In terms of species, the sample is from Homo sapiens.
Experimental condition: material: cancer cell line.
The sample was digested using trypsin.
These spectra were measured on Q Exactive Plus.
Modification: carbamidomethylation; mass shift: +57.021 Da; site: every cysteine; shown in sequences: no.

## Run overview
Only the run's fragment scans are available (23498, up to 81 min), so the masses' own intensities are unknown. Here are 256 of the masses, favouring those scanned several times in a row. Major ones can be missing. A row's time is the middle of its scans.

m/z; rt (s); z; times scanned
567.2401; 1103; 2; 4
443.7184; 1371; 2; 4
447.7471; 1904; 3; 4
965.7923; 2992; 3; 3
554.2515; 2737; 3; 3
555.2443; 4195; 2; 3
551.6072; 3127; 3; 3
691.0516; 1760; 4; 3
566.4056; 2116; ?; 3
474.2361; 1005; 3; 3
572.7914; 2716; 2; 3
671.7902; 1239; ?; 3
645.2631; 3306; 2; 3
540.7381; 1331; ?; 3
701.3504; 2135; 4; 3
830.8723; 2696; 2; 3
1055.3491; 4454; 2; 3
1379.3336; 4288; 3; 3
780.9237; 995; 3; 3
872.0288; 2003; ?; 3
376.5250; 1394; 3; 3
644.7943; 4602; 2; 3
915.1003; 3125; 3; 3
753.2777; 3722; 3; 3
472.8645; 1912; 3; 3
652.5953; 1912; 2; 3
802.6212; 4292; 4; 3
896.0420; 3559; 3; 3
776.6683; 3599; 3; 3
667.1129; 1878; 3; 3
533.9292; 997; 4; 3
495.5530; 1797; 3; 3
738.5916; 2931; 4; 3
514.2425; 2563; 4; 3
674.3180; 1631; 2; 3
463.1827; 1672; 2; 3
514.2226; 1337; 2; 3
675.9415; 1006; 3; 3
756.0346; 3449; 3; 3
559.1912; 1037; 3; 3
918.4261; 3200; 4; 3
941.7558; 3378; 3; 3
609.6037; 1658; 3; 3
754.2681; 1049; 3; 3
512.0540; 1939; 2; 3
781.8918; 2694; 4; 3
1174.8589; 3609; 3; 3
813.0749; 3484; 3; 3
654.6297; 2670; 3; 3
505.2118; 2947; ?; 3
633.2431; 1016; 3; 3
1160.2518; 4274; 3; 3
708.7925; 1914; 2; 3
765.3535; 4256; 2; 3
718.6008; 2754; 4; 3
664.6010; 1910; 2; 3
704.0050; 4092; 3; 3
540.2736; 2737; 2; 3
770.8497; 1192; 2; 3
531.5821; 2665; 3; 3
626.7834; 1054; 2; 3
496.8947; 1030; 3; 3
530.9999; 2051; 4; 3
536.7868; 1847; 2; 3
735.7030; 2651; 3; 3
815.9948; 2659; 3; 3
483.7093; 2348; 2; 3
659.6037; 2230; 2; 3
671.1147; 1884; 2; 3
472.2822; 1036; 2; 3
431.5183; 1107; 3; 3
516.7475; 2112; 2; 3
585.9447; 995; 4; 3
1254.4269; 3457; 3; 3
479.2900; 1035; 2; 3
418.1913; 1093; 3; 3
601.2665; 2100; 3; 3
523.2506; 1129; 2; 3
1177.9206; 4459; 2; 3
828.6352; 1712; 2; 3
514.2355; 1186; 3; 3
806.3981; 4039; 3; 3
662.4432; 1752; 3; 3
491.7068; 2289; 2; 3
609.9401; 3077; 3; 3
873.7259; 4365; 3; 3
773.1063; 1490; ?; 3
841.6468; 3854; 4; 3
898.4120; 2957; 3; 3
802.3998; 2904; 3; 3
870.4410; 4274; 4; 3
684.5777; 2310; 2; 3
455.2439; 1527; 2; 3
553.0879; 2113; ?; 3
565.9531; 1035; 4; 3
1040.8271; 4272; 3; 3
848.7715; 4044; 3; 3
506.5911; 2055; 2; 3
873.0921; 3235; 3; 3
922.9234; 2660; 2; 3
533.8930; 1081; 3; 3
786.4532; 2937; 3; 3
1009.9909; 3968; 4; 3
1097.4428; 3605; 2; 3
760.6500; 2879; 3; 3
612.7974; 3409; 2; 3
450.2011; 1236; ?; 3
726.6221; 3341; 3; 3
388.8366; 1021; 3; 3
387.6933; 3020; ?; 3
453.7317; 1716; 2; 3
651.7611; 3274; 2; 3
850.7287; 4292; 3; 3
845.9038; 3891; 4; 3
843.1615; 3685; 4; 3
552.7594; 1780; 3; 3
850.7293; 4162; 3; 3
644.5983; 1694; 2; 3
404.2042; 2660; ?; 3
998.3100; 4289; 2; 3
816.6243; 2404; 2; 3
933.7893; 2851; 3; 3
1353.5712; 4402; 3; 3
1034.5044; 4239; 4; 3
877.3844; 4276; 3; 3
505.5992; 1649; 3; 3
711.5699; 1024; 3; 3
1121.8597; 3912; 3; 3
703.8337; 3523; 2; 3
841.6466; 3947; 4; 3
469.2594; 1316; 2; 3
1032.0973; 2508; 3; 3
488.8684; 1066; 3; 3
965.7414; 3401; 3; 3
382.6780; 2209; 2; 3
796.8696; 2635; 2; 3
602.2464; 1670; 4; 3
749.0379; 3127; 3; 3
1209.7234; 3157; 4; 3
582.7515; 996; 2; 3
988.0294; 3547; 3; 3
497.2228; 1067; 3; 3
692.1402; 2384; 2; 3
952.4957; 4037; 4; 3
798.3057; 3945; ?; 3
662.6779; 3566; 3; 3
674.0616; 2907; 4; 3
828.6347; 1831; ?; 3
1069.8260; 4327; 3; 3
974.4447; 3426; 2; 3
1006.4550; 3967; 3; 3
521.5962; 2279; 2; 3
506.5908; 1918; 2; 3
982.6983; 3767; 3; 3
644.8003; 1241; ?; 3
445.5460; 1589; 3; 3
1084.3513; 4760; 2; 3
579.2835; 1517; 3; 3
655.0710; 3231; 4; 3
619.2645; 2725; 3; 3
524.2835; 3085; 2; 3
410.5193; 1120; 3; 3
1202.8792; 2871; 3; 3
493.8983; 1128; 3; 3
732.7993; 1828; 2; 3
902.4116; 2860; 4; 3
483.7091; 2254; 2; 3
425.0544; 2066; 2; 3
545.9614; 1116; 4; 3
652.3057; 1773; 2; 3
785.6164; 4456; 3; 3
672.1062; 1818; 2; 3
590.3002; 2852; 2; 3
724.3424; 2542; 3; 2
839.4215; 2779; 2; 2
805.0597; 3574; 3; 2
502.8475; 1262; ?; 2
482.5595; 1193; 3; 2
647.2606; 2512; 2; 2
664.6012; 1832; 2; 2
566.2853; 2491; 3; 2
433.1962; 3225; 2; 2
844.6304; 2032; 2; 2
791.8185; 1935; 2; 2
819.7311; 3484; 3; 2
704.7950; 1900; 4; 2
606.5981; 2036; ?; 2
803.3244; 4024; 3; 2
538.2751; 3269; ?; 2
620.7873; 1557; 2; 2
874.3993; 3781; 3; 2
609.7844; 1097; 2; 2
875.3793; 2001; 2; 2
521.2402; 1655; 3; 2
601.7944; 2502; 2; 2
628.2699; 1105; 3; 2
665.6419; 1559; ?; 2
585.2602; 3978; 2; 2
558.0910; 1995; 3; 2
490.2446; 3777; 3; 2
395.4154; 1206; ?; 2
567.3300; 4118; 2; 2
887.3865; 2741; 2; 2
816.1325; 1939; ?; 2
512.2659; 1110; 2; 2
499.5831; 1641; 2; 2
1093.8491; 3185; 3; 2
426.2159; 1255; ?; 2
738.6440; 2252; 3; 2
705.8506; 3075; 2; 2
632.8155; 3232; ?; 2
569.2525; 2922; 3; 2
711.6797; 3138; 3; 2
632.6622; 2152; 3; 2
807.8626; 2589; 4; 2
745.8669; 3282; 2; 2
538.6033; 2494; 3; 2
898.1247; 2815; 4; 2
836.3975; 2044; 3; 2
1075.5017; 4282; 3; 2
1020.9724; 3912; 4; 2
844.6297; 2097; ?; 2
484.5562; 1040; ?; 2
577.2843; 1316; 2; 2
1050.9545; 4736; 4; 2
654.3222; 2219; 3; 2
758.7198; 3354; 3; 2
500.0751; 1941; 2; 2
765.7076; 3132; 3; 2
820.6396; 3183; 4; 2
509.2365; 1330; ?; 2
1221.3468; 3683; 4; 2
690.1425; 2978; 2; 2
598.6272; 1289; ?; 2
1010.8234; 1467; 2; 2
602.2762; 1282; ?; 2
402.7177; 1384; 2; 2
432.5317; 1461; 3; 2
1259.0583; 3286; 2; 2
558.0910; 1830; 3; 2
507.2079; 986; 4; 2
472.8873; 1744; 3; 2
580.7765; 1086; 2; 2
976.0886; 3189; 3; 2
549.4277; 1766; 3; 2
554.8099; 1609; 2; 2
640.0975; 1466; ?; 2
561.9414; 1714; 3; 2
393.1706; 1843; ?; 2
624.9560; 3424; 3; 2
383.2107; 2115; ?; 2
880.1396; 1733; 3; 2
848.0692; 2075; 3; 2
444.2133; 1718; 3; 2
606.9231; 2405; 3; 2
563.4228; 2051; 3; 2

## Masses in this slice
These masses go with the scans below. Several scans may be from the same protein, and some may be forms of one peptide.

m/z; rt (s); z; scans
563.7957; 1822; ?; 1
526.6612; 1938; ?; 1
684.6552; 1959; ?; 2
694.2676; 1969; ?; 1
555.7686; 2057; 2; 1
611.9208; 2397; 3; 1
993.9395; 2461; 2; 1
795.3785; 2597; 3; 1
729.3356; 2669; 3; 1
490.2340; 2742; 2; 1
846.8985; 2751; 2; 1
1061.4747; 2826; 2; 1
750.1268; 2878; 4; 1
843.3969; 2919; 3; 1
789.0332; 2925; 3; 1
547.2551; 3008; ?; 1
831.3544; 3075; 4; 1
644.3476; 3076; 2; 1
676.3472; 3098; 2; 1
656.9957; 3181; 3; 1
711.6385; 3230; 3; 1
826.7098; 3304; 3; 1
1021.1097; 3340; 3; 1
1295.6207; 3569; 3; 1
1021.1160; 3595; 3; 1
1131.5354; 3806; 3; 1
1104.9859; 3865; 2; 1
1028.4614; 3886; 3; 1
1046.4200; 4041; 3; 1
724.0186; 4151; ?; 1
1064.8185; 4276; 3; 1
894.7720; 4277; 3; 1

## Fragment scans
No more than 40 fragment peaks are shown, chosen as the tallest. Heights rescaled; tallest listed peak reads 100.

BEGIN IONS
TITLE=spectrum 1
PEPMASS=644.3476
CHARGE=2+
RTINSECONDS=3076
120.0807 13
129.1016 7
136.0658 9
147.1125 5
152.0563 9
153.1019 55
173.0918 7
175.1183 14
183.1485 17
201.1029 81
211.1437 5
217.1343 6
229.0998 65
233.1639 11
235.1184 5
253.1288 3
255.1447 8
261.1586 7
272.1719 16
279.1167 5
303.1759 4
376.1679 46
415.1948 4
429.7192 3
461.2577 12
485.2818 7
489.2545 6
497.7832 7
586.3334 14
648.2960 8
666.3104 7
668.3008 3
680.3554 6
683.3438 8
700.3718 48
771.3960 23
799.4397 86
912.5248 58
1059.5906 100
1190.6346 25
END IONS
Candidate: PMFIVNTNVPR
Confidence: high
Lower-ranked matches: none
From: Macrophage migration inhibitory factor (MIF, P14174)
Fragment annotation:
immonium F 120.0807
y1 175.1183
a2 201.1029
b2 229.0998
internal FI-CO 233.1639
y2-NH3 255.1447
internal FI 261.1586
y2 272.1719
internal MF 279.1167
b3 376.1679
a4 461.2577
y4 485.2818
b4 489.2545
y5 586.3334
y6-NH3 683.3438
y6 700.3718
y7 799.4397
y8 912.5248
y9 1059.5906
y10 1190.6346

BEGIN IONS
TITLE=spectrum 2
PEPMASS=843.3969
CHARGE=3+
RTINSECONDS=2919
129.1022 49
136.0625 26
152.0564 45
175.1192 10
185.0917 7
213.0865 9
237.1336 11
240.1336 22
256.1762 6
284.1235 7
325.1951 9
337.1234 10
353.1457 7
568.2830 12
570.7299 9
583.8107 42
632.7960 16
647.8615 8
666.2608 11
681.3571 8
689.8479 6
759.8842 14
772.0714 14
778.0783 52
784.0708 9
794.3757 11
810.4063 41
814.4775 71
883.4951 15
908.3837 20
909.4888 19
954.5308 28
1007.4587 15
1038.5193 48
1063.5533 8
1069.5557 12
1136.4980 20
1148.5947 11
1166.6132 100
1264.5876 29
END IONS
Candidate: RVS(ph)QDLEVEKPDAS(ph)PTSLQLR
Confidence: high
Lower-ranked matches: none
From: SAM and SH3 domain-containing protein 1 (SASH1, O94885)
Fragment annotation:
y1 175.1192
internal PD-CO 185.0917
internal PD 213.0865
b2 256.1762
internal PDA 284.1235
b3-H3PO4 325.1951
b5-H3PO4 568.2830
b10-H3PO4++ 583.8107
b10++ 632.7960
y12-H3PO4++ 647.8615
b5 666.2608
b6-H3PO4 681.3571
b12-H3PO4++ 689.8479
b7-H3PO4 810.4063
y7 814.4775
y8-H3PO4 883.4951
b7 908.3837
b8-H3PO4 909.4888
y9-H3PO4 954.5308
b8 1007.4587
b9-H3PO4 1038.5193
y10-H3PO4 1069.5557
b9 1136.4980
b10-H3PO4 1166.6132
b10 1264.5876

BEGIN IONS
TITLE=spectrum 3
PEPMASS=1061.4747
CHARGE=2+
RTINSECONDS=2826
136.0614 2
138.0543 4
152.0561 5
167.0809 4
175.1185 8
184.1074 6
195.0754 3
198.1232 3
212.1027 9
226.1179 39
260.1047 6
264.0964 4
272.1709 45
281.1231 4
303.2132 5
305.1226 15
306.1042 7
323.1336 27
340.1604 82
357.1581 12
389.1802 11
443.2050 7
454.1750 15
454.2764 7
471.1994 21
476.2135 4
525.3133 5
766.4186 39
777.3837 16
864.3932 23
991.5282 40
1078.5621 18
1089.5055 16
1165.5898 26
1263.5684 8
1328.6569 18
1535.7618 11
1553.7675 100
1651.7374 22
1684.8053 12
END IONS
Candidate: NPQMPQYSSPQPGSALS(ph)PR
Confidence: high
Lower-ranked matches: none
From: AT-rich interactive domain-containing protein 1A (ARID1A, O14497)
Fragment annotation:
y1 175.1185
a2 184.1074
b2-NH3 195.0754
internal PQ-CO 198.1232
b2 212.1027
internal PQ 226.1179
internal QM 260.1047
y2 272.1709
b3-NH3 323.1336
b3 340.1604
internal PQM 357.1581
internal PQY 389.1802
a4 443.2050
b4-NH3 454.1750
y4-H3PO4 454.2764
b4 471.1994
internal PQYS 476.2135
y5-H3PO4 525.3133
y8-H3PO4 766.4186
y15-H3PO4++ 777.3837
y8 864.3932
y10-H3PO4 991.5282
y11-H3PO4 1078.5621
y10 1089.5055
y12-H3PO4 1165.5898
y12 1263.5684
y13-H3PO4 1328.6569
y15-H3PO4 1553.7675
y15 1651.7374
y16-H3PO4 1684.8053

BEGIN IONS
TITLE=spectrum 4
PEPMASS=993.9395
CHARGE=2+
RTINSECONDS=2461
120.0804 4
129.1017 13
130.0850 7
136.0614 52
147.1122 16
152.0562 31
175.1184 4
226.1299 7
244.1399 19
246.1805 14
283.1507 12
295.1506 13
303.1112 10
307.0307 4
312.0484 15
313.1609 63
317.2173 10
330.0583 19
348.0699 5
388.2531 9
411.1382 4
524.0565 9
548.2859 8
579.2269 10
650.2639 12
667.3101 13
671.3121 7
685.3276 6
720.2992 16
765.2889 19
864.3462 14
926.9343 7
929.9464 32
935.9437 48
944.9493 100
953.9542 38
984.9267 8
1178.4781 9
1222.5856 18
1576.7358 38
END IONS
Candidate: RSS(ph)PAADVQGENFCAAVK
Confidence: fairly high
Lower-ranked matches: RS(ph)SPAADVQGENFCAAVK, very low
From: Leukocyte immunoglobulin-like receptor subfamily B member 4 (LILRB4, Q8NHJ6)
Fragment annotation for the first candidate:
immonium F 120.0804
y1-H2O 129.1017
y1-NH3 130.0850
y1 147.1122
b2-H2O 226.1299
b2 244.1399
y2 246.1805
internal CAA 303.1112
b3-H3PO4 313.1609
y3 317.2173
y4 388.2531
b3 411.1382
y5 548.2859
b5 579.2269
b6 650.2639
b7-H3PO4 667.3101
b13-H3PO4++ 671.3121
b13++ 720.2992
b7 765.2889
prec-H3PO4++ 944.9493
prec-H2O++ 984.9267
b11 1178.4781
y11 1222.5856
y15 1576.7358

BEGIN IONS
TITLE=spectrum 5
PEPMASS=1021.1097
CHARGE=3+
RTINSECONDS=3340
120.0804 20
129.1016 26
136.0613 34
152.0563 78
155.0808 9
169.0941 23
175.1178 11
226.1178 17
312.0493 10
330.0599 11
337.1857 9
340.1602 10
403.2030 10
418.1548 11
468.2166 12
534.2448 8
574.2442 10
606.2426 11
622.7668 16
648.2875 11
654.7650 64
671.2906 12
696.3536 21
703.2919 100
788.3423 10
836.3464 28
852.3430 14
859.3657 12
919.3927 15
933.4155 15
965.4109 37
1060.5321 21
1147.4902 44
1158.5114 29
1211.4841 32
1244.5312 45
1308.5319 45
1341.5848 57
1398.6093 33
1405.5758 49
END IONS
Candidate: GAINMGDAFSPAPAGNQGPPPMM(ox)GMNMNNR
Confidence: low
Lower-ranked matches: GAINMGDAFSPAPAGNQGPPPMMGM(ox)NMNNR, very low; GAINMGDAFSPAPAGNQGPPPM(ox)MGMNMNNR, very low
From: Paraspeckle component 1 (PSPC1, Q8WXF1)
Fragment annotation for the first candidate:
immonium F 120.0804
internal GP 155.0808
y1 175.1178
internal PAG 226.1178
internal PAPA 337.1857
internal PAGN 340.1602
y3 403.2030
internal PAGNQ 468.2166
y4 534.2448
y10-CH4SO++ 574.2442
y10++ 606.2426
y11-CH4SO++ 622.7668
y5 648.2875
y11++ 654.7650
y12-CH4SO++ 671.2906
y12++ 703.2919
y7 836.3464
b9-H2O 859.3657
y18-CH4SO++ 933.4155
y18++ 965.4109
y10 1211.4841
y11-CH4SO 1244.5312
y11 1308.5319
y12-CH4SO 1341.5848
y13-CH4SO 1398.6093
y12 1405.5758

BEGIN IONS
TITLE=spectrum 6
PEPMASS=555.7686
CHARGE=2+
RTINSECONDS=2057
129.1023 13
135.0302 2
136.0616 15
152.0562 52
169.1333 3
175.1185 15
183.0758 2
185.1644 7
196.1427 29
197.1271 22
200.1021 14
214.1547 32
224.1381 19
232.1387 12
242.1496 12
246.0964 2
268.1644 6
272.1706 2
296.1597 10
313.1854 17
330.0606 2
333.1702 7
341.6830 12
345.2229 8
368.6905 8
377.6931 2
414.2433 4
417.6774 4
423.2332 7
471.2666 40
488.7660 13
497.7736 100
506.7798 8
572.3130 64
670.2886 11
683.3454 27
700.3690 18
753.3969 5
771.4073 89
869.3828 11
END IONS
Candidate: QLAQTGS(ph)LGR
Confidence: high
Lower-ranked matches: none
From: SH3 domain-binding protein 1 (SH3BP1, Q9Y3L3)
Fragment annotation:
y1 175.1185
internal AQ 200.1021
a2 214.1547
b2-H2O 224.1381
y2 232.1387
b2 242.1496
b3-NH3 296.1597
b3 313.1854
y3 345.2229
y4-H3PO4 414.2433
b4-H2O 423.2332
y5-H3PO4 471.2666
prec-H3PO4++ 506.7798
y6-H3PO4 572.3130
y6 670.2886
y7-H3PO4 700.3690
y8-H3PO4 771.4073
y8 869.3828

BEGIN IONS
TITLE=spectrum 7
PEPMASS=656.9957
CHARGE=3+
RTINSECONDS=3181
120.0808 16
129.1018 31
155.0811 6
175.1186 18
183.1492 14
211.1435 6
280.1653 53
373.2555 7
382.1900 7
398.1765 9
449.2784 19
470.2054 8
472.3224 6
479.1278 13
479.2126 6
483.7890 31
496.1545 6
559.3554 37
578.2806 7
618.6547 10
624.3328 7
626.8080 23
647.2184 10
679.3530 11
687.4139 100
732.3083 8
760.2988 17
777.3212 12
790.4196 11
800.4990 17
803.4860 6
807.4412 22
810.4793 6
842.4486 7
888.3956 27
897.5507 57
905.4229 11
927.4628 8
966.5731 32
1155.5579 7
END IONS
Candidate: GPSDTKRADVAGPRPCQ(deam)R
Confidence: very low
Lower-ranked matches: GPSDTKRADVAGPRPCQR isolated at M+1, very low
From: Smoothelin (SMTN, P53814), if the peptide is right
Fragment annotation for the first candidate:
b2 155.0811
y1 175.1186
b12++ 578.2806
b13++ 626.8080
b12 1155.5579

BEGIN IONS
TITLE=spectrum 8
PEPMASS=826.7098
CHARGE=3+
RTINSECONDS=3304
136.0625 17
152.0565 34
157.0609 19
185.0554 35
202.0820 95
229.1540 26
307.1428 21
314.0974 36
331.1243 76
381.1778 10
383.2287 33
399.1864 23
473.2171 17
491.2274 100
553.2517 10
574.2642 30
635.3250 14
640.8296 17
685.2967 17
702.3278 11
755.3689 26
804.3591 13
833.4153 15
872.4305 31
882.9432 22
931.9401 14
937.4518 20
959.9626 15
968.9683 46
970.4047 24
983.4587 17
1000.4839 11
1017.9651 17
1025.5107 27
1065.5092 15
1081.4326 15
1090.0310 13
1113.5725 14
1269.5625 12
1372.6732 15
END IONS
Candidate: SNELGDVGVHCVLQGLQT(ph)PSCK
Confidence: high
Lower-ranked matches: none
From: Ribonuclease inhibitor (RNH1, P13489)
Fragment annotation:
b2-NH3 185.0554
b2 202.0820
y2 307.1428
b3-NH3 314.0974
b3 331.1243
y4-H2O 473.2171
y4 491.2274
y5-H3PO4 574.2642
y6-H3PO4 702.3278
y13-H3PO4++ 755.3689
y13++ 804.3591
y15-H3PO4++ 833.4153
y8-H3PO4 872.4305
y16-H3PO4++ 882.9432
y16++ 931.9401
y18-H3PO4++ 968.9683
y8 970.4047
y9-H3PO4 1000.4839
y18++ 1017.9651
y19-H3PO4++ 1025.5107
y9-NH3 1081.4326
y20-H3PO4++ 1090.0310
y10-H3PO4 1113.5725
y12-H3PO4 1372.6732

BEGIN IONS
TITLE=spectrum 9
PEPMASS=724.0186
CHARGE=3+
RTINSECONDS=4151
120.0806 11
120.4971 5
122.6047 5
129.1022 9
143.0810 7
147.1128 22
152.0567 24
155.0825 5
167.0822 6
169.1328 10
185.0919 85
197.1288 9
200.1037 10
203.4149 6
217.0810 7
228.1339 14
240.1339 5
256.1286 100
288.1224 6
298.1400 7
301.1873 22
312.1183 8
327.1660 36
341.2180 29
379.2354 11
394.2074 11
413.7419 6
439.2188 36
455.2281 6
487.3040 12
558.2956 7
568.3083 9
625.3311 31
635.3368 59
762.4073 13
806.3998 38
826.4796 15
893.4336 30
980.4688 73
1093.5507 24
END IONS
Candidate: (ac)-AAAAQLS(ph)LTQLSSGNPVYEK
Confidence: medium
Lower-ranked matches: (ac)-AAAAQLSLT(ph)QLSSGNPVYEK, very low
From: Epidermal growth factor receptor substrate 15 (EPS15, P42566)
Fragment annotation for the first candidate:
y1-H2O 129.1022
internal AA 143.0810
y1 147.1128
b2-H2O 167.0822
internal PV-CO 169.1328
b2 185.0919
internal PV 197.1288
internal AQ 200.1037
a3 228.1339
b3 256.1286
b4 327.1660
y3 439.2188
b5 455.2281
b6 568.3083
y5 635.3368
y7 806.3998
y8 893.4336
y9 980.4688
y10 1093.5507

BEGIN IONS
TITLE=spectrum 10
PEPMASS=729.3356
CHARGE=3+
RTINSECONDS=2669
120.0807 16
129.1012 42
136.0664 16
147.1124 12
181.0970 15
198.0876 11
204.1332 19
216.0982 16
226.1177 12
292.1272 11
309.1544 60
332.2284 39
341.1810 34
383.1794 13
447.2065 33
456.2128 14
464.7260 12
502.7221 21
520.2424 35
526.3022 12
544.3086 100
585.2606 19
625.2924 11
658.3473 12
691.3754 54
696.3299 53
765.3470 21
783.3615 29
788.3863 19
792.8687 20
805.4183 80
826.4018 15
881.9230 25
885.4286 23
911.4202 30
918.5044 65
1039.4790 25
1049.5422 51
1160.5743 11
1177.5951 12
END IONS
Candidate: T(ph)PQQTSASQQMLNFPDKGK
Confidence: high
Lower-ranked matches: none
From: SWI/SNF complex subunit SMARCC2 (SMARCC2, Q8TAQ2)
Fragment annotation:
immonium F 120.0807
y1-H2O 129.1012
y1 147.1124
b2-H3PO4 181.0970
internal SQ-H2O 198.0876
y2 204.1332
internal SQ 216.0982
internal PQ 226.1177
b3-H3PO4 309.1544
y3 332.2284
internal PDK 341.1810
y5-H2O 526.3022
y5 544.3086
b6-H3PO4 625.2924
y6 691.3754
b7-H3PO4 696.3299
b8-H3PO4 783.3615
y7-NH3 788.3863
y7 805.4183
y15++ 826.4018
y16-NH3++ 881.9230
b9-H3PO4 911.4202
y8 918.5044
b10-H3PO4 1039.4790
y9 1049.5422
y10-NH3 1160.5743
y10 1177.5951

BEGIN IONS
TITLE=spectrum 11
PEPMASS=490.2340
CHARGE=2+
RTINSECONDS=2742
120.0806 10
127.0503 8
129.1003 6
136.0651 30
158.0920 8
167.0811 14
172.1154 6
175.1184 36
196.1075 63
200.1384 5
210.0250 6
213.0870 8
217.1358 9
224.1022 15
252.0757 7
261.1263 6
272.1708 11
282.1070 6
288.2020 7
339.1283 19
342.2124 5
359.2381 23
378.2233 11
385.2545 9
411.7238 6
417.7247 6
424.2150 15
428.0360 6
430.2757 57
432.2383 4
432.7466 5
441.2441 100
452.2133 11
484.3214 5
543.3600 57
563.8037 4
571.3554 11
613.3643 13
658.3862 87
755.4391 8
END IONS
Candidate: GS(ph)PDLAALR
Confidence: high
Lower-ranked matches: none
From: Probable ribonuclease ZC3H12D (ZC3H12D, A2A288)
Fragment annotation:
b2-H3PO4 127.0503
y1-NH3 158.0920
y1 175.1184
internal PD 213.0870
b3-H3PO4 224.1022
y2 288.2020
b4-H3PO4 339.1283
y3-NH3 342.2124
y3 359.2381
y7++ 378.2233
y4 430.2757
prec-H3PO4++ 441.2441
b5-H3PO4 452.2133
y5 543.3600
y6 658.3862
y7 755.4391

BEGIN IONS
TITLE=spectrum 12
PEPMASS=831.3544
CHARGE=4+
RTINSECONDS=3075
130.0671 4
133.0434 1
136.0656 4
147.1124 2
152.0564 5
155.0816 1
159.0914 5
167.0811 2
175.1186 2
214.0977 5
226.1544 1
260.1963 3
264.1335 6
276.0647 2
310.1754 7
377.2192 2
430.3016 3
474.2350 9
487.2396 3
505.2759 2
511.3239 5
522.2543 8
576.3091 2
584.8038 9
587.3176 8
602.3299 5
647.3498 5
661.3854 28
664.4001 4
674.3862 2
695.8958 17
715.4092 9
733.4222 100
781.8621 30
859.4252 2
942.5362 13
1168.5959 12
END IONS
Candidate: CDDS(ph)PRTPSNTPSAEADWSPGLELHPDYK
Confidence: very low
Lower-ranked matches: CDDSPRTPSNTPSAEADWS(ph)PGLELHPDYK, very low; CDDSPRTPSNT(ph)PSAEADWSPGLELHPDYK, very low; CDDSPRT(ph)PSNTPSAEADWSPGLELHPDYK, very low
From: Deoxynucleoside triphosphate triphosphohydrolase SAMHD1 (SAMHD1, Q9Y3Z3), if the peptide is right
Fragment annotation for the first candidate:
a1 133.0434
y1 147.1124
immonium W 159.0914
b2 276.0647
y2 310.1754
y4 522.2543
y10++ 584.8038
y10 1168.5959

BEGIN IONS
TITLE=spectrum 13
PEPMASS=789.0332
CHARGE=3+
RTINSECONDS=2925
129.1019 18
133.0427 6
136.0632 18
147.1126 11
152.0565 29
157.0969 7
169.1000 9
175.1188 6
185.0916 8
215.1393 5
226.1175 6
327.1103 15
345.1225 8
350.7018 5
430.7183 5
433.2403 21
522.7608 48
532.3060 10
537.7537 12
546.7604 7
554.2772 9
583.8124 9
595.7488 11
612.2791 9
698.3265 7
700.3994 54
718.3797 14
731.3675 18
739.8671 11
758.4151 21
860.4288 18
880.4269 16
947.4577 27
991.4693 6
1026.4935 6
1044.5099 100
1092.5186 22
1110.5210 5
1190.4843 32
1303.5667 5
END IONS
Candidate: VSMVHGSS(ph)LETLPSCPAVTGQK
Confidence: fairly high
Lower-ranked matches: VSMVHGS(ph)SLETLPSCPAVTGQK, very low
From: A-kinase anchor protein 11 (AKAP11, Q9UKA4)
Fragment annotation for the first candidate:
y1-H2O 129.1019
immonium C(cam) 133.0427
y1 147.1126
internal PS-CO 157.0969
b2-H2O 169.1000
internal PS 185.0916
internal TL 215.1393
internal PSC-H2O 327.1103
internal PSC 345.1225
y7++ 350.7018
y8++ 430.7183
y4 433.2403
y10++ 522.7608
y5 532.3060
b5 554.2772
b11-H2O++ 595.7488
internal PSCPAV 612.2791
b7 698.3265
y7 700.3994
y8 860.4288
b9-H3PO4 880.4269
y9 947.4577
y10-H2O 1026.4935
y10 1044.5099
b11-H3PO4 1110.5210
b11-H2O 1190.4843
b12-H2O 1303.5667

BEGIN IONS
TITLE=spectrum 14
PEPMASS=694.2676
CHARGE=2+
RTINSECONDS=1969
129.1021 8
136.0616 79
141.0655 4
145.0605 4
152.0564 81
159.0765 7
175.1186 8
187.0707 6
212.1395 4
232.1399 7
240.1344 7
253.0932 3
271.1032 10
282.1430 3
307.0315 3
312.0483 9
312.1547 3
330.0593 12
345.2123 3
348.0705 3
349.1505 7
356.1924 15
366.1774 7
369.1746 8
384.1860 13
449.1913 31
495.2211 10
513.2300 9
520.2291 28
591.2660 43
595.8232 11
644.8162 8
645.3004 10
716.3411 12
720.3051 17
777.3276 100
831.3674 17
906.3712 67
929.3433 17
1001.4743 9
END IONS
Candidate: GSGS(ph)LEGEAAGCGR
Confidence: high
Lower-ranked matches: none
From: Rho GTPase-activating protein 30 (ARHGAP30, Q7Z6I6)
Fragment annotation:
b2 145.0605
internal EG-CO 159.0765
y1 175.1186
internal EG 187.0707
y2 232.1399
b4-H3PO4 271.1032
b5-H3PO4 384.1860
y4 449.1913
b6-H3PO4 513.2300
y5 520.2291
y6 591.2660
y7 720.3051
y8 777.3276
y9 906.3712

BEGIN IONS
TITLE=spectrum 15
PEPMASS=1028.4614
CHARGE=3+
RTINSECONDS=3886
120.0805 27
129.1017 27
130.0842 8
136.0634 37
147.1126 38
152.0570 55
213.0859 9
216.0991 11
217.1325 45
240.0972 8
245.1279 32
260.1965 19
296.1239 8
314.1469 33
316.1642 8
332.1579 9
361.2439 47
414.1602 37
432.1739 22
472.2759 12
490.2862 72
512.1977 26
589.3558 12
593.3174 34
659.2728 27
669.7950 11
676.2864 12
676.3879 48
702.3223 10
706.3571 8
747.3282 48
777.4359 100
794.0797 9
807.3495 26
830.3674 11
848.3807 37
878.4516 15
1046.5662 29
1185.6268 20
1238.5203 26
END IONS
Candidate: QSTDPFATSSTDPFSAANNSS(ph)ITSVETLK
Confidence: low
Lower-ranked matches: QSTDPFATSSTDPFSAANNS(ph)SITSVETLK, low
From: Epidermal growth factor receptor substrate 15 (EPS15, P42566)
Fragment annotation for the first candidate:
immonium F 120.0805
y1-H2O 129.1017
y1-NH3 130.0842
y1 147.1126
internal DP 213.0859
b2 216.0991
internal PF-CO 217.1325
internal PF 245.1279
y2 260.1965
internal PFA 316.1642
internal PFS 332.1579
y3 361.2439
b4-H2O 414.1602
b4 432.1739
y4-H2O 472.2759
y4 490.2862
b5-NH3 512.1977
y5 589.3558
b6-NH3 659.2728
b6 676.2864
y6 676.3879
b7 747.3282
y7 777.4359
b8-H2O 830.3674
b8 848.3807
y10-H3PO4 1046.5662
b12 1238.5203

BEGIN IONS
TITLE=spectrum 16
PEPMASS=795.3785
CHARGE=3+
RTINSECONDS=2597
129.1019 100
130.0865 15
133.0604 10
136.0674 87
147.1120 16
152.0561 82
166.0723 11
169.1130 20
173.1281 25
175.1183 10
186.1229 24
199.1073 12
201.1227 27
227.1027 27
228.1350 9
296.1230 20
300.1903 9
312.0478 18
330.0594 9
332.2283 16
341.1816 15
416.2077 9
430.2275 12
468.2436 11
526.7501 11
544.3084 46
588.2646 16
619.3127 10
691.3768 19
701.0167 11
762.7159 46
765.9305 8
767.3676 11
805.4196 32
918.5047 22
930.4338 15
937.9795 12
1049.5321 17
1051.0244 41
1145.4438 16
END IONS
Candidate: GKPELQTSAS(ph)QQMLNFPDKGK
Confidence: low
Lower-ranked matches: GKPELQTS(ph)ASQQMLNFPDKGK, very low; GKPELQT(ph)SASQQMLNFPDKGK, very low
From: a variant or close relative of SWI/SNF complex subunit SMARCC2 (SMARCC2, Q8TAQ2)
Fragment annotation for the first candidate:
y1-H2O 129.1019
y1-NH3 130.0865
y1 147.1120
b2 186.1229
y3 332.2283
internal PDK 341.1816
y4-NH3 430.2275
internal PELQ 468.2436
y5 544.3084
b12-H3PO4++ 619.3127
y6 691.3768
prec-H3PO4+++ 762.7159
y7 805.4196
y8 918.5047
y17-H3PO4++ 937.9795
y9 1049.5321
y19-H3PO4++ 1051.0244

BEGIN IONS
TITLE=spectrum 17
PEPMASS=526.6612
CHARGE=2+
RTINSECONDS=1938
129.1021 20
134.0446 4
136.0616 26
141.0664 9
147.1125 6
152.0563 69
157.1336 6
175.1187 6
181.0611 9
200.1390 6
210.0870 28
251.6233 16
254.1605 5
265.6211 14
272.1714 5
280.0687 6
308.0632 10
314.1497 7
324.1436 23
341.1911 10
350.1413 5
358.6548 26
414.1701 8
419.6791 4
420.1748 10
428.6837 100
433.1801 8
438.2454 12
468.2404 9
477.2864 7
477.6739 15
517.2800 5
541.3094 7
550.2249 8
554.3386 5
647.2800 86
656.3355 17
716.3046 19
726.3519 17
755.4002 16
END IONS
Candidate: S(ph)AS(ph)PERMD
Confidence: high
Lower-ranked matches: none
From: Serine/arginine-rich splicing factor 7 (SRSF7, Q16629)
Fragment annotation:
y1 134.0446
b2-H3PO4 141.0664
b3-H3PO4 308.0632
y5++ 324.1436
y6-H3PO4++ 358.6548
prec-H3PO4++ 477.6739
y4 550.2249
y5 647.2800
y6-H3PO4 716.3046

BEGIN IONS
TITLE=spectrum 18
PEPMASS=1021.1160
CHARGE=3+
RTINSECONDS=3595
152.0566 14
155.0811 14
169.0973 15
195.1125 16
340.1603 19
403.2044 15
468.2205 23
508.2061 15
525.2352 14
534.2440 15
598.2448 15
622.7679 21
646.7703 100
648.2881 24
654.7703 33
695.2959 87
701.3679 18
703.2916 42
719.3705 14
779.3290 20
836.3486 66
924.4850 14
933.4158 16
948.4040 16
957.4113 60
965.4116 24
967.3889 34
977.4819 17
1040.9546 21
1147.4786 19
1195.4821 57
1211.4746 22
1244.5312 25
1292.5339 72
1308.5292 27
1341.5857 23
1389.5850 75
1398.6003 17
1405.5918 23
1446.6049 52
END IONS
Candidate: GAINM(ox)GDAFSPAPAGNQGPPPMMGMNMNNR
Confidence: fairly high
Lower-ranked matches: none
From: Paraspeckle component 1 (PSPC1, Q8WXF1)
Fragment annotation:
internal GP 155.0811
internal PA 169.0973
internal PP 195.1125
internal PAGN 340.1603
y3 403.2044
internal PAGNQ 468.2205
y4 534.2440
y10++ 598.2448
y11++ 646.7703
y5 648.2881
y12++ 695.2959
y6 779.3290
y7 836.3486
y18++ 957.4113
y8 967.3889
y10 1195.4821
y11 1292.5339
y12 1389.5850
y13 1446.6049

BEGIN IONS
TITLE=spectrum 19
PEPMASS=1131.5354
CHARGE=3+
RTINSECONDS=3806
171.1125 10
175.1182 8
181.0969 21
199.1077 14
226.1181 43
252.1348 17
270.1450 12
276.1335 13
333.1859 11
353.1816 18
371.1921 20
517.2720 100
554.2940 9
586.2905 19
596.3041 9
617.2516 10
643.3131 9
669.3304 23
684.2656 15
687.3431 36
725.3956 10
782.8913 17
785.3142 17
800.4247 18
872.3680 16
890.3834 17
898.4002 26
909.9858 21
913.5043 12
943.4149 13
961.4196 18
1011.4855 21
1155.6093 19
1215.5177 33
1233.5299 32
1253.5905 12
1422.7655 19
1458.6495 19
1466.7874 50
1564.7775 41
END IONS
Candidate: FGAMGGGGPSAAGGGTPQPTATPTLNQLLTS(ph)PSSAR
Confidence: fairly high
Lower-ranked matches: none
From: AT-rich interactive domain-containing protein 1A (ARID1A, O14497)
Fragment annotation:
internal TP-CO 171.1125
y1 175.1182
internal TP-H2O 181.0969
internal TP 199.1077
internal PQ 226.1181
internal PTA-H2O 252.1348
internal PTA 270.1450
b3 276.1335
y3 333.1859
internal PTAT 371.1921
y5 517.2720
internal PTLNQ 554.2940
y6-H3PO4 586.2905
internal PQPTAT 596.3041
b8-H2O 617.2516
y6 684.2656
y7-H3PO4 687.3431
y14++ 782.8913
y7 785.3142
y8-H3PO4 800.4247
b11-H2O 872.3680
b11 890.3834
y8 898.4002
y9-H3PO4 913.5043
b12-H2O 943.4149
b12 961.4196
y9 1011.4855
y11-H3PO4 1155.6093
b16-H2O 1215.5177
b16 1233.5299
y11 1253.5905
b18 1458.6495
y14-H3PO4 1466.7874
y14 1564.7775

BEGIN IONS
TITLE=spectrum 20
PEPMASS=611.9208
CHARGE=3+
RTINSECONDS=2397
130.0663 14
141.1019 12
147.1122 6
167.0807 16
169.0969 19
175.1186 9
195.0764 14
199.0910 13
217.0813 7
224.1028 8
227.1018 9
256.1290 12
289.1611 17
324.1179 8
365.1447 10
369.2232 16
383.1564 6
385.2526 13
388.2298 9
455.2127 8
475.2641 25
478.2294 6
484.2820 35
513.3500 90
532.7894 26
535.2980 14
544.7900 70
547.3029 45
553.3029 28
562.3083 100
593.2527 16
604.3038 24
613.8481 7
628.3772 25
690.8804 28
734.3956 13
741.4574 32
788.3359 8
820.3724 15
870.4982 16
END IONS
Candidate: KGWSMS(ph)EQSEESVGGR
Confidence: low
Lower-ranked matches: KGWS(ph)MSEQSEESVGGR, low
From: LIM domain and actin-binding protein 1 (LIMA1, Q9UHB6)
Fragment annotation for the first candidate:
b2-NH3 169.0969
y1 175.1186
y3 289.1611
y4 388.2298
y5 475.2641
y6 604.3038
b7-H3PO4 788.3359
y8 820.3724

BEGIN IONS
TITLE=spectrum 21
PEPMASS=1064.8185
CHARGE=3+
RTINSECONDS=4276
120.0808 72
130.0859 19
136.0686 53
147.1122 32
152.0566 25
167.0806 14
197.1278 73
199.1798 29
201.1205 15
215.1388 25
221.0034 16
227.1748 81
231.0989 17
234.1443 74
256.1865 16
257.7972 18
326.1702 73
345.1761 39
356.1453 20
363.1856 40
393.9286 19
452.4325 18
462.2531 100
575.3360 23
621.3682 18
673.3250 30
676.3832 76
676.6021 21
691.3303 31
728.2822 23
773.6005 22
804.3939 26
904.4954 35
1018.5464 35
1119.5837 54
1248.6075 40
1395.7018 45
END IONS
Candidate: LTEPSYLEDS(ph)PEENLFETNDLTIVESK
Confidence: fairly high
Lower-ranked matches: none
From: Rho GTPase-activating protein 11A (ARHGAP11A, Q6P4F7)
Fragment annotation:
immonium F 120.0808
y1-NH3 130.0859
y1 147.1122
b2-H2O 197.1278
b2 215.1388
internal TE 231.0989
y2 234.1443
b3-H2O 326.1702
y3-H2O 345.1761
internal PEE 356.1453
y3 363.1856
y4 462.2531
y5 575.3360
b6-H2O 673.3250
y6 676.3832
b6 691.3303
y8 904.4954
y9 1018.5464
y10 1119.5837
y11 1248.6075
y12 1395.7018

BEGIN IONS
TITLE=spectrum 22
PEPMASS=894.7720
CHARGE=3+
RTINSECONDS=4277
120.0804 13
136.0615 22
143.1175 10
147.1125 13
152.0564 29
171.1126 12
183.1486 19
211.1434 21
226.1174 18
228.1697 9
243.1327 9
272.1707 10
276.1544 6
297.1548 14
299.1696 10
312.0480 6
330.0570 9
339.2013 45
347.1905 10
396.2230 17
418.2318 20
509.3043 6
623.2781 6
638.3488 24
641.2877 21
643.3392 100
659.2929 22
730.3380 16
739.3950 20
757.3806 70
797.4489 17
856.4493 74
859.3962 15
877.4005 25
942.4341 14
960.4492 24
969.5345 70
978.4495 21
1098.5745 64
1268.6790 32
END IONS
Candidate: S(ph)SGTASSVAFTPLQGLEIVNPQAAEK
Confidence: low
Lower-ranked matches: SS(ph)GTASSVAFTPLQGLEIVNPQAAEK, very low; SSGTAS(ph)SVAFTPLQGLEIVNPQAAEK, very low; SSGTASS(ph)VAFTPLQGLEIVNPQAAEK, very low
From: U4/U6 small nuclear ribonucleoprotein Prp31 (PRPF31, Q8WWY3)
Fragment annotation for the first candidate:
immonium F 120.0804
internal VA-CO 143.1175
y1 147.1125
internal VA 171.1126
internal PL-CO 183.1486
internal PL 211.1434
internal PQ 226.1174
internal LE 243.1327
y2 276.1544
internal PQA 297.1548
internal LQG 299.1696
internal PLQ 339.2013
y3 347.1905
internal PLQG 396.2230
y4 418.2318
internal PLQGL 509.3043
internal PLQGLE 638.3488
y6 643.3392
b8-H3PO4 659.2929
b9-H3PO4 730.3380
y7 757.3806
y8 856.4493
b10-H3PO4 877.4005
y9 969.5345
b11-H3PO4 978.4495
y10 1098.5745
y12 1268.6790

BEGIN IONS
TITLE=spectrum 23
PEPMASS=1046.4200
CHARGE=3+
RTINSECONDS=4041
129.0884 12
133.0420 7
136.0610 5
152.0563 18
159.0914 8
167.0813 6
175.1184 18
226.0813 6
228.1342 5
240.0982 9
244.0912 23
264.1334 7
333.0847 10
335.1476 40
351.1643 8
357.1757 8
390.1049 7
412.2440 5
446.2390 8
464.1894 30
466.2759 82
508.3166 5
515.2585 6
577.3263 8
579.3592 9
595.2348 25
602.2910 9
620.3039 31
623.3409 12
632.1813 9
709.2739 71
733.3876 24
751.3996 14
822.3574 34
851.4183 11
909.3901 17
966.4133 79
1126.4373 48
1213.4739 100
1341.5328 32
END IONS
Candidate: SSS(ph)PPSLLDQLQMGCDGASCGSLNMECR
Confidence: low
Lower-ranked matches: SS(ph)SPPSLLDQLQMGCDGASCGSLNMECR, very low; SSSPPS(ph)LLDQLQMGCDGASCGSLNMECR, very low; S(ph)SSPPSLLDQLQMGCDGASCGSLNMECR, very low
From: Peroxisome proliferator-activated receptor delta (PPARD, Q03181)
Fragment annotation for the first candidate:
immonium C(cam) 133.0420
y1 175.1184
internal LN 228.1342
b3-H3PO4 244.0912
internal GCD 333.0847
y2 335.1476
internal LDQ 357.1757
internal GCDG 390.1049
y3 464.1894
y4 595.2348
internal PPSLLD 623.3409
y5 709.2739
b8-H3PO4 751.3996
y6 822.3574
y7 909.3901
y8 966.4133
y9 1126.4373
y10 1213.4739
y12 1341.5328

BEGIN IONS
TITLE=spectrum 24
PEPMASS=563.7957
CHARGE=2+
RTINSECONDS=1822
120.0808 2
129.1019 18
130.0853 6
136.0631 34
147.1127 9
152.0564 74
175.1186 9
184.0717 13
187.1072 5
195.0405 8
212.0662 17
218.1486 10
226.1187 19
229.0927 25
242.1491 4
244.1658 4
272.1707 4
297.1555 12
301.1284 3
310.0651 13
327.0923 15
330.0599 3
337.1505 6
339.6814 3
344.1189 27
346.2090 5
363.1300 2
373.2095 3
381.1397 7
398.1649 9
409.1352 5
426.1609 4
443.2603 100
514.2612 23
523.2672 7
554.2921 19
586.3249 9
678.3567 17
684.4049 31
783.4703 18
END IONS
Candidate: NNDVLQPQAK
Confidence: high
Lower-ranked matches: none
From: Rho GTPase-activating protein 9 (ARHGAP9, Q9BRR9)
Fragment annotation:
y1-H2O 129.1019
y1-NH3 130.0853
y1 147.1127
b2-NH3 212.0662
y2 218.1486
internal QP 226.1187
b2 229.0927
internal LQ 242.1491
internal PQA 297.1555
b3-NH3 327.0923
b3 344.1189
y3 346.2090
b4-NH3 426.1609
y4 443.2603
y5-NH3 554.2921
y6 684.4049
y7 783.4703

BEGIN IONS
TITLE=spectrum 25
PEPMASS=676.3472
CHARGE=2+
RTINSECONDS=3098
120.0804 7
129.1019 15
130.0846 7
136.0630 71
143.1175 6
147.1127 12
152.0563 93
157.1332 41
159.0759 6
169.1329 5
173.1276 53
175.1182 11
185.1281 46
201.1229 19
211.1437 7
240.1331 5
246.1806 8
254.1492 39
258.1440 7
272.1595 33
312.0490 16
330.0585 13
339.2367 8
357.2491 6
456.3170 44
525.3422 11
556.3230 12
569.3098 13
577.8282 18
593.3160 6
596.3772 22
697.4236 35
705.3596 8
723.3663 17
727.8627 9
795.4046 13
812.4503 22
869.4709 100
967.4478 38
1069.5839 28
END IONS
Candidate: LASLGDTAS(ph)PLVK
Confidence: high
Lower-ranked matches: none
From: Rho GTPase-activating protein 11A (ARHGAP11A, Q6P4F7)
Fragment annotation:
y1-H2O 129.1019
y1-NH3 130.0846
y1 147.1127
a2 157.1332
internal AS 159.0759
internal SL-CO 173.1276
b2 185.1281
internal SL 201.1229
internal PL 211.1437
internal SLG-H2O 240.1331
y2 246.1806
b3-H2O 254.1492
internal SLG 258.1440
b3 272.1595
y4 456.3170
y5-H3PO4 525.3422
y6-H3PO4 596.3772
y7-H3PO4 697.4236
y7 795.4046
y8-H3PO4 812.4503
y9-H3PO4 869.4709
y9 967.4478
y11-H3PO4 1069.5839

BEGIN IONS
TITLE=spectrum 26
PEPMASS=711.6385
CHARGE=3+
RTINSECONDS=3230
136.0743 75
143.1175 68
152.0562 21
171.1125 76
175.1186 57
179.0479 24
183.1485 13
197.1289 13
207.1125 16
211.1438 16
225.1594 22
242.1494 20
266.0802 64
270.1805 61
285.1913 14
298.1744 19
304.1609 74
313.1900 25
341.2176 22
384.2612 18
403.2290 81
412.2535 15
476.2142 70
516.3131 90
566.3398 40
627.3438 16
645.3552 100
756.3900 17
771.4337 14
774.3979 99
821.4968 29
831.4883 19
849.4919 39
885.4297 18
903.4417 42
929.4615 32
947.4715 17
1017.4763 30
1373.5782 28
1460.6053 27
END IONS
Candidate: GLVAAYSGDS(ph)DNEEELVER
Confidence: medium
Lower-ranked matches: GLVAAYS(ph)GDSDNEEELVER, very low
From: RNA-binding protein 5 (RBM5, P52756)
Fragment annotation for the first candidate:
immonium Y 136.0743
a2 143.1175
b2 171.1125
y1 175.1186
internal VAA 242.1494
b3 270.1805
y2 304.1609
b4 341.2176
a5 384.2612
y3 403.2290
b5 412.2535
y4 516.3131
y5-H2O 627.3438
y5 645.3552
y6-H2O 756.3900
y6 774.3979
y7-H2O 885.4297
y7 903.4417
y8 1017.4763
y12-H3PO4 1373.5782
y13-H3PO4 1460.6053

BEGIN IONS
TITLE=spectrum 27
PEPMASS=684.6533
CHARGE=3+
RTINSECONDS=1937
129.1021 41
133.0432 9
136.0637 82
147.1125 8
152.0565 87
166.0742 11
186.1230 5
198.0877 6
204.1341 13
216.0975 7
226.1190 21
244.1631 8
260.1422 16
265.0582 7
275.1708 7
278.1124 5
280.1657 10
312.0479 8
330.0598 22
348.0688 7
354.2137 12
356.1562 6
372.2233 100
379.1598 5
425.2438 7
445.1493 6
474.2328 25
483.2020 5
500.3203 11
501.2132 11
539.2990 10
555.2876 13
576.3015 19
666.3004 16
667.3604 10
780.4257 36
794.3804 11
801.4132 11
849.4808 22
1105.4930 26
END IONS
Candidate: KVSSSSPQSGCPS(ph)PTIPAGK
Confidence: medium
Lower-ranked matches: KVSSSSPQSGCPSPT(ph)IPAGK, very low
From: Putative Polycomb group protein ASXL2 (ASXL2, Q76L83)
Fragment annotation for the first candidate:
y1-H2O 129.1021
immonium C(cam) 133.0432
y1 147.1125
y2-H2O 186.1230
y2 204.1341
internal PAG 226.1190
y3 275.1708
y4-H2O 354.2137
y4 372.2233
y9-H3PO4++ 425.2438
y9++ 474.2328
b6 576.3015
b8 801.4132
y9-H3PO4 849.4808
b11 1105.4930

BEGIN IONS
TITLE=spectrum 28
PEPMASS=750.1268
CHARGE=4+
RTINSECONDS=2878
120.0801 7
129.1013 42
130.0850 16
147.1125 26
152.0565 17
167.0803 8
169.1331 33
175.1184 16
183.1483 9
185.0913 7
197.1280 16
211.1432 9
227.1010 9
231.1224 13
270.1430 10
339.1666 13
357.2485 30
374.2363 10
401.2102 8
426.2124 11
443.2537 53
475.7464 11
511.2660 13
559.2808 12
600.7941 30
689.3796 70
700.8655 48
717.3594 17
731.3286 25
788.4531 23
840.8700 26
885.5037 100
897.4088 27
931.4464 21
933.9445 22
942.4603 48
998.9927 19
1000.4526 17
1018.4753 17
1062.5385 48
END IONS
Candidate: VKEEHLDVASPDKASS(ph)PELPVSVENIK
Confidence: low
Lower-ranked matches: VKEEHLDVAS(ph)PDKASSPELPVSVENIK, very low; VKEEHLDVASPDKAS(ph)SPELPVSVENIK, very low
From: Lethal(3)malignant brain tumor-like protein 2 (L3MBTL2, Q969R5)
Fragment annotation for the first candidate:
y1-H2O 129.1013
y1-NH3 130.0850
y1 147.1125
b2-NH3 211.1432
y3 374.2363
b7++ 426.2124
y8++ 443.2537
b8++ 475.7464
b9++ 511.2660
y6 689.3796
y7 788.4531
y8 885.5037
b18++ 1000.4526

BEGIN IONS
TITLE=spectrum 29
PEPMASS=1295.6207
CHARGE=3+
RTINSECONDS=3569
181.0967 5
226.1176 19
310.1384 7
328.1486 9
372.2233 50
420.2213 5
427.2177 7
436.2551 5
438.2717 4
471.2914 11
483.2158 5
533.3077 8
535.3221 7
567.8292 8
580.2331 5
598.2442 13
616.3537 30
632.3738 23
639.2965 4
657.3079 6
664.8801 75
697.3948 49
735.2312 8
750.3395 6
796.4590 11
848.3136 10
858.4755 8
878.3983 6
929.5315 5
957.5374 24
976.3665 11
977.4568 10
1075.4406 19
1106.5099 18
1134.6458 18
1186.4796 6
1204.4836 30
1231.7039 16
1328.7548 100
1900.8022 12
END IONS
Candidate: SHS(ph)LDDLQVEPGAEQDVPTEVTEPPPQIVPEVPQK
Confidence: low
Lower-ranked matches: S(ph)HSLDDLQVEPGAEQDVPTEVTEPPPQIVPEVPQK, low
From: SAM and SH3 domain-containing protein 1 (SASH1, O94885)
Fragment annotation for the first candidate:
internal PQ 226.1176
internal PTE-H2O 310.1384
internal PTE 328.1486
y3 372.2233
internal PPPQ 420.2213
internal VPTE 427.2177
internal PPQI 436.2551
internal PQIV 438.2717
y4 471.2914
internal PGAEQ 483.2158
internal PPPQI 533.3077
internal PPQIV 535.3221
y10++ 567.8292
internal PGAEQD 598.2442
y11++ 616.3537
internal PPPQIV 632.3738
internal PTEVTE 657.3079
y12++ 664.8801
y6 697.3948
b6 735.2312
b7-H3PO4 750.3395
y7 796.4590
b7 848.3136
b8-H3PO4 878.3983
b8 976.3665
b9-H3PO4 977.4568
b9 1075.4406
b10-H3PO4 1106.5099
y10 1134.6458
b10-H2O 1186.4796
b10 1204.4836
y11 1231.7039
y12 1328.7548
b17 1900.8022

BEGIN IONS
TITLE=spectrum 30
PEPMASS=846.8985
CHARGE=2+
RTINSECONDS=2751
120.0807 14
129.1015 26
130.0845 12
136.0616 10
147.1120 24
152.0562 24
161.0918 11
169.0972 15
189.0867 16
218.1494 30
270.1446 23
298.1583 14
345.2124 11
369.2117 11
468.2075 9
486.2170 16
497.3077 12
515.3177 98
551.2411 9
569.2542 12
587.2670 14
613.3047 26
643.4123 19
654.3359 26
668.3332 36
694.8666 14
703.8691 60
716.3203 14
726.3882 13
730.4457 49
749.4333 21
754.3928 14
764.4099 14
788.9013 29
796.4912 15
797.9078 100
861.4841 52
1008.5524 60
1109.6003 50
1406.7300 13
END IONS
Candidate: STVS(ph)ETFMSKPSIAK
Confidence: high
Lower-ranked matches: none
From: SLIT-ROBO Rho GTPase-activating protein 2 (SRGAP2, O75044) (or a close relative)
Fragment annotation:
immonium F 120.0807
y1-H2O 129.1015
y1-NH3 130.0845
y1 147.1120
a2 161.0918
b2 189.0867
y2 218.1494
b3-H2O 270.1446
internal PSIA 369.2117
b5-H3PO4 486.2170
y5-H2O 497.3077
y5 515.3177
b6-H3PO4 587.2670
y6 643.4123
y12-H3PO4++ 654.3359
y13-H3PO4++ 703.8691
y7 730.4457
y14-H3PO4++ 754.3928
prec-H3PO4++ 797.9078
y8 861.4841
y9 1008.5524
y10 1109.6003
y13-H3PO4 1406.7300

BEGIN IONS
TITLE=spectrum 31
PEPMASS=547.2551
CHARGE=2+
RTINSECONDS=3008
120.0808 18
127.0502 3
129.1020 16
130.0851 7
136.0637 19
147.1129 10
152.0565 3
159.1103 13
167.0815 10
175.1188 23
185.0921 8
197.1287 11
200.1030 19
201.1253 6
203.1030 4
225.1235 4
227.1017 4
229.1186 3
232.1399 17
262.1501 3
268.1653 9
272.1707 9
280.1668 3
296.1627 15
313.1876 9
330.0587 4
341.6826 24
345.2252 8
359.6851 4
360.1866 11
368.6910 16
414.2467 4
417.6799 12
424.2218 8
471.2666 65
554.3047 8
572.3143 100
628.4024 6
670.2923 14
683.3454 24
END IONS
Compared with scan 6, this peptide measures about 17.03 Da lighter. Recurring here: scan 6's y1, y2, y3 and y6. Moved by the same mass: that scan's b2 to 225.1235, b3 to 296.1627.
Candidate: (pyro)-QLAQTGS(ph)LGR
Confidence: high
Lower-ranked matches: none
From: SH3 domain-binding protein 1 (SH3BP1, Q9Y3L3)
Fragment annotation:
y1 175.1188
a2 197.1287
internal AQ 200.1030
b2 225.1235
y2 232.1399
a3 268.1653
b3 296.1627
internal LAQ 313.1876
y3 345.2252
y4-H3PO4 414.2467
b4 424.2218
y5-H3PO4 471.2666
y6-H3PO4 572.3143
y6 670.2923

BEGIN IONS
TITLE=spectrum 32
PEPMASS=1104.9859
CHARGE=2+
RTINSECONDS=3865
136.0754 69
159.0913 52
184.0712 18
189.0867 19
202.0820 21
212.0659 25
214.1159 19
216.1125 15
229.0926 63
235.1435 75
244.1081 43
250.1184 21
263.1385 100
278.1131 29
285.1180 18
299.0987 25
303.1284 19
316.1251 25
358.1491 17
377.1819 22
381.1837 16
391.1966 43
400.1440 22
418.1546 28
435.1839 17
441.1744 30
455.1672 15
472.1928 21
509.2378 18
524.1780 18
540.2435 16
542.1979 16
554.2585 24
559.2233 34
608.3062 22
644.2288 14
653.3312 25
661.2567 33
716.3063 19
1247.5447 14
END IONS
Candidate: VYINYYDMNAANVGWNNST
Confidence: low
Lower-ranked matches: none
From: Macrophage migration inhibitory factor (MIF, P14174), if the peptide is right
Fragment annotation:
immonium Y 136.0754
immonium W 159.0913
y2-H2O 189.0867
a2 235.1435
b2 263.1385
y3-H2O 303.1284
internal NNS 316.1251
internal GWN 358.1491
internal YIN 391.1966
y4-NH3 418.1546
y4 435.1839
internal NYY 441.1744
internal GWNN 472.1928
internal YDMN 524.1780
internal YINY 554.2585
b5 653.3312
y6-NH3 661.2567
b10 1247.5447

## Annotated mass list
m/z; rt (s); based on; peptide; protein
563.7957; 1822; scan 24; NNDVLQPQAK; ARHGAP9
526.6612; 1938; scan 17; S(ph)AS(ph)PERMD; SRSF7
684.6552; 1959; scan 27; KVSSSSPQSGCPS(ph)PTIPAGK (site uncertain); ASXL2
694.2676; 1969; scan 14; GSGS(ph)LEGEAAGCGR; ARHGAP30
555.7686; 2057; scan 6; QLAQTGS(ph)LGR; SH3BP1
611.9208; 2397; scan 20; KGWSMS(ph)EQSEESVGGR (site uncertain); LIMA1
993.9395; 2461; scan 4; RSS(ph)PAADVQGENFCAAVK (site uncertain); LILRB4
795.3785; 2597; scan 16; GKPELQTSAS(ph)QQMLNFPDKGK (site uncertain); a variant or close relative of SMARCC2
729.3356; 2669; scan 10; T(ph)PQQTSASQQMLNFPDKGK; SMARCC2
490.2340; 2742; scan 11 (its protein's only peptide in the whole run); GS(ph)PDLAALR; ZC3H12D (rests on one peptide)
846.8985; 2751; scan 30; STVS(ph)ETFMSKPSIAK; SRGAP2 (or a close relative)
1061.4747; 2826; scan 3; NPQMPQYSSPQPGSALS(ph)PR; ARID1A
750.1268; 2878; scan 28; VKEEHLDVASPDKASS(ph)PELPVSVENIK (site uncertain); L3MBTL2
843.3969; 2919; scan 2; RVS(ph)QDLEVEKPDAS(ph)PTSLQLR; SASH1
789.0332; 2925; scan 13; VSMVHGSS(ph)LETLPSCPAVTGQK (site uncertain); AKAP11
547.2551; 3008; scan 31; (pyro)-QLAQTGS(ph)LGR; SH3BP1
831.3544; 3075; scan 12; CDDS(ph)PRTPSNTPSAEADWSPGLELHPDYK (only a guess); SAMHD1, if the peptide is right
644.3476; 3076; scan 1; PMFIVNTNVPR; MIF
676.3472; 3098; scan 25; LASLGDTAS(ph)PLVK; ARHGAP11A
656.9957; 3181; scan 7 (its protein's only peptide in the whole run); GPSDTKRADVAGPRPCQ(deam)R (only a guess); SMTN, if the peptide is right (rests on one peptide)
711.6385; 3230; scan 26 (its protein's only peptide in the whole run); GLVAAYSGDS(ph)DNEEELVER (site uncertain); RBM5 (rests on one peptide)
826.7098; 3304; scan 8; SNELGDVGVHCVLQGLQT(ph)PSCK; RNH1
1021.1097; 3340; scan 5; GAINMGDAFSPAPAGNQGPPPMM(ox)GMNMNNR (site uncertain); PSPC1
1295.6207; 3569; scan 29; SHS(ph)LDDLQVEPGAEQDVPTEVTEPPPQIVPEVPQK (site uncertain); SASH1
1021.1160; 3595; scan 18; GAINM(ox)GDAFSPAPAGNQGPPPMMGMNMNNR; PSPC1
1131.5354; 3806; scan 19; FGAMGGGGPSAAGGGTPQPTATPTLNQLLTS(ph)PSSAR; ARID1A
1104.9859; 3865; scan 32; VYINYYDMNAANVGWNNST (uncertain); MIF, if the peptide is right
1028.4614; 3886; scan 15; QSTDPFATSSTDPFSAANNSS(ph)ITSVETLK (site uncertain); EPS15
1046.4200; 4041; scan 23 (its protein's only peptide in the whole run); SSS(ph)PPSLLDQLQMGCDGASCGSLNMECR (site uncertain); PPARD (rests on one peptide)
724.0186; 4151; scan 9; (ac)-AAAAQLS(ph)LTQLSSGNPVYEK (site uncertain); EPS15
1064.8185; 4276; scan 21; LTEPSYLEDS(ph)PEENLFETNDLTIVESK; ARHGAP11A
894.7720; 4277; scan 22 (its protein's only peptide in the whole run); S(ph)SGTASSVAFTPLQGLEIVNPQAAEK (site uncertain); PRPF31 (rests on one peptide)

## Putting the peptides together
- Scans 2 and 29: 2 peptides of SAM and SH3 domain-containing protein 1 (SASH1, O94885). These scans cover residues 88-108 and 837-871 of its 1247 residues.
- Scans 3 and 19: 2 peptides of AT-rich interactive domain-containing protein 1A (ARID1A, O14497). These scans cover residues 271-306 and 756-774 of its 2285 residues.
- Scans 9 and 15: 2 peptides of Epidermal growth factor receptor substrate 15 (EPS15, P42566). These scans cover residues 2-21 and 661-689 of its 896 residues.
- Scans 10 and 16: 2 peptides of SWI/SNF complex subunit SMARCC2 (SMARCC2, Q8TAQ2) or of its close relatives.
- Scans 21 and 25: 2 peptides of Rho GTPase-activating protein 11A (ARHGAP11A, Q6P4F7). These scans cover residues 629-655 and 860-872 of its 1023 residues.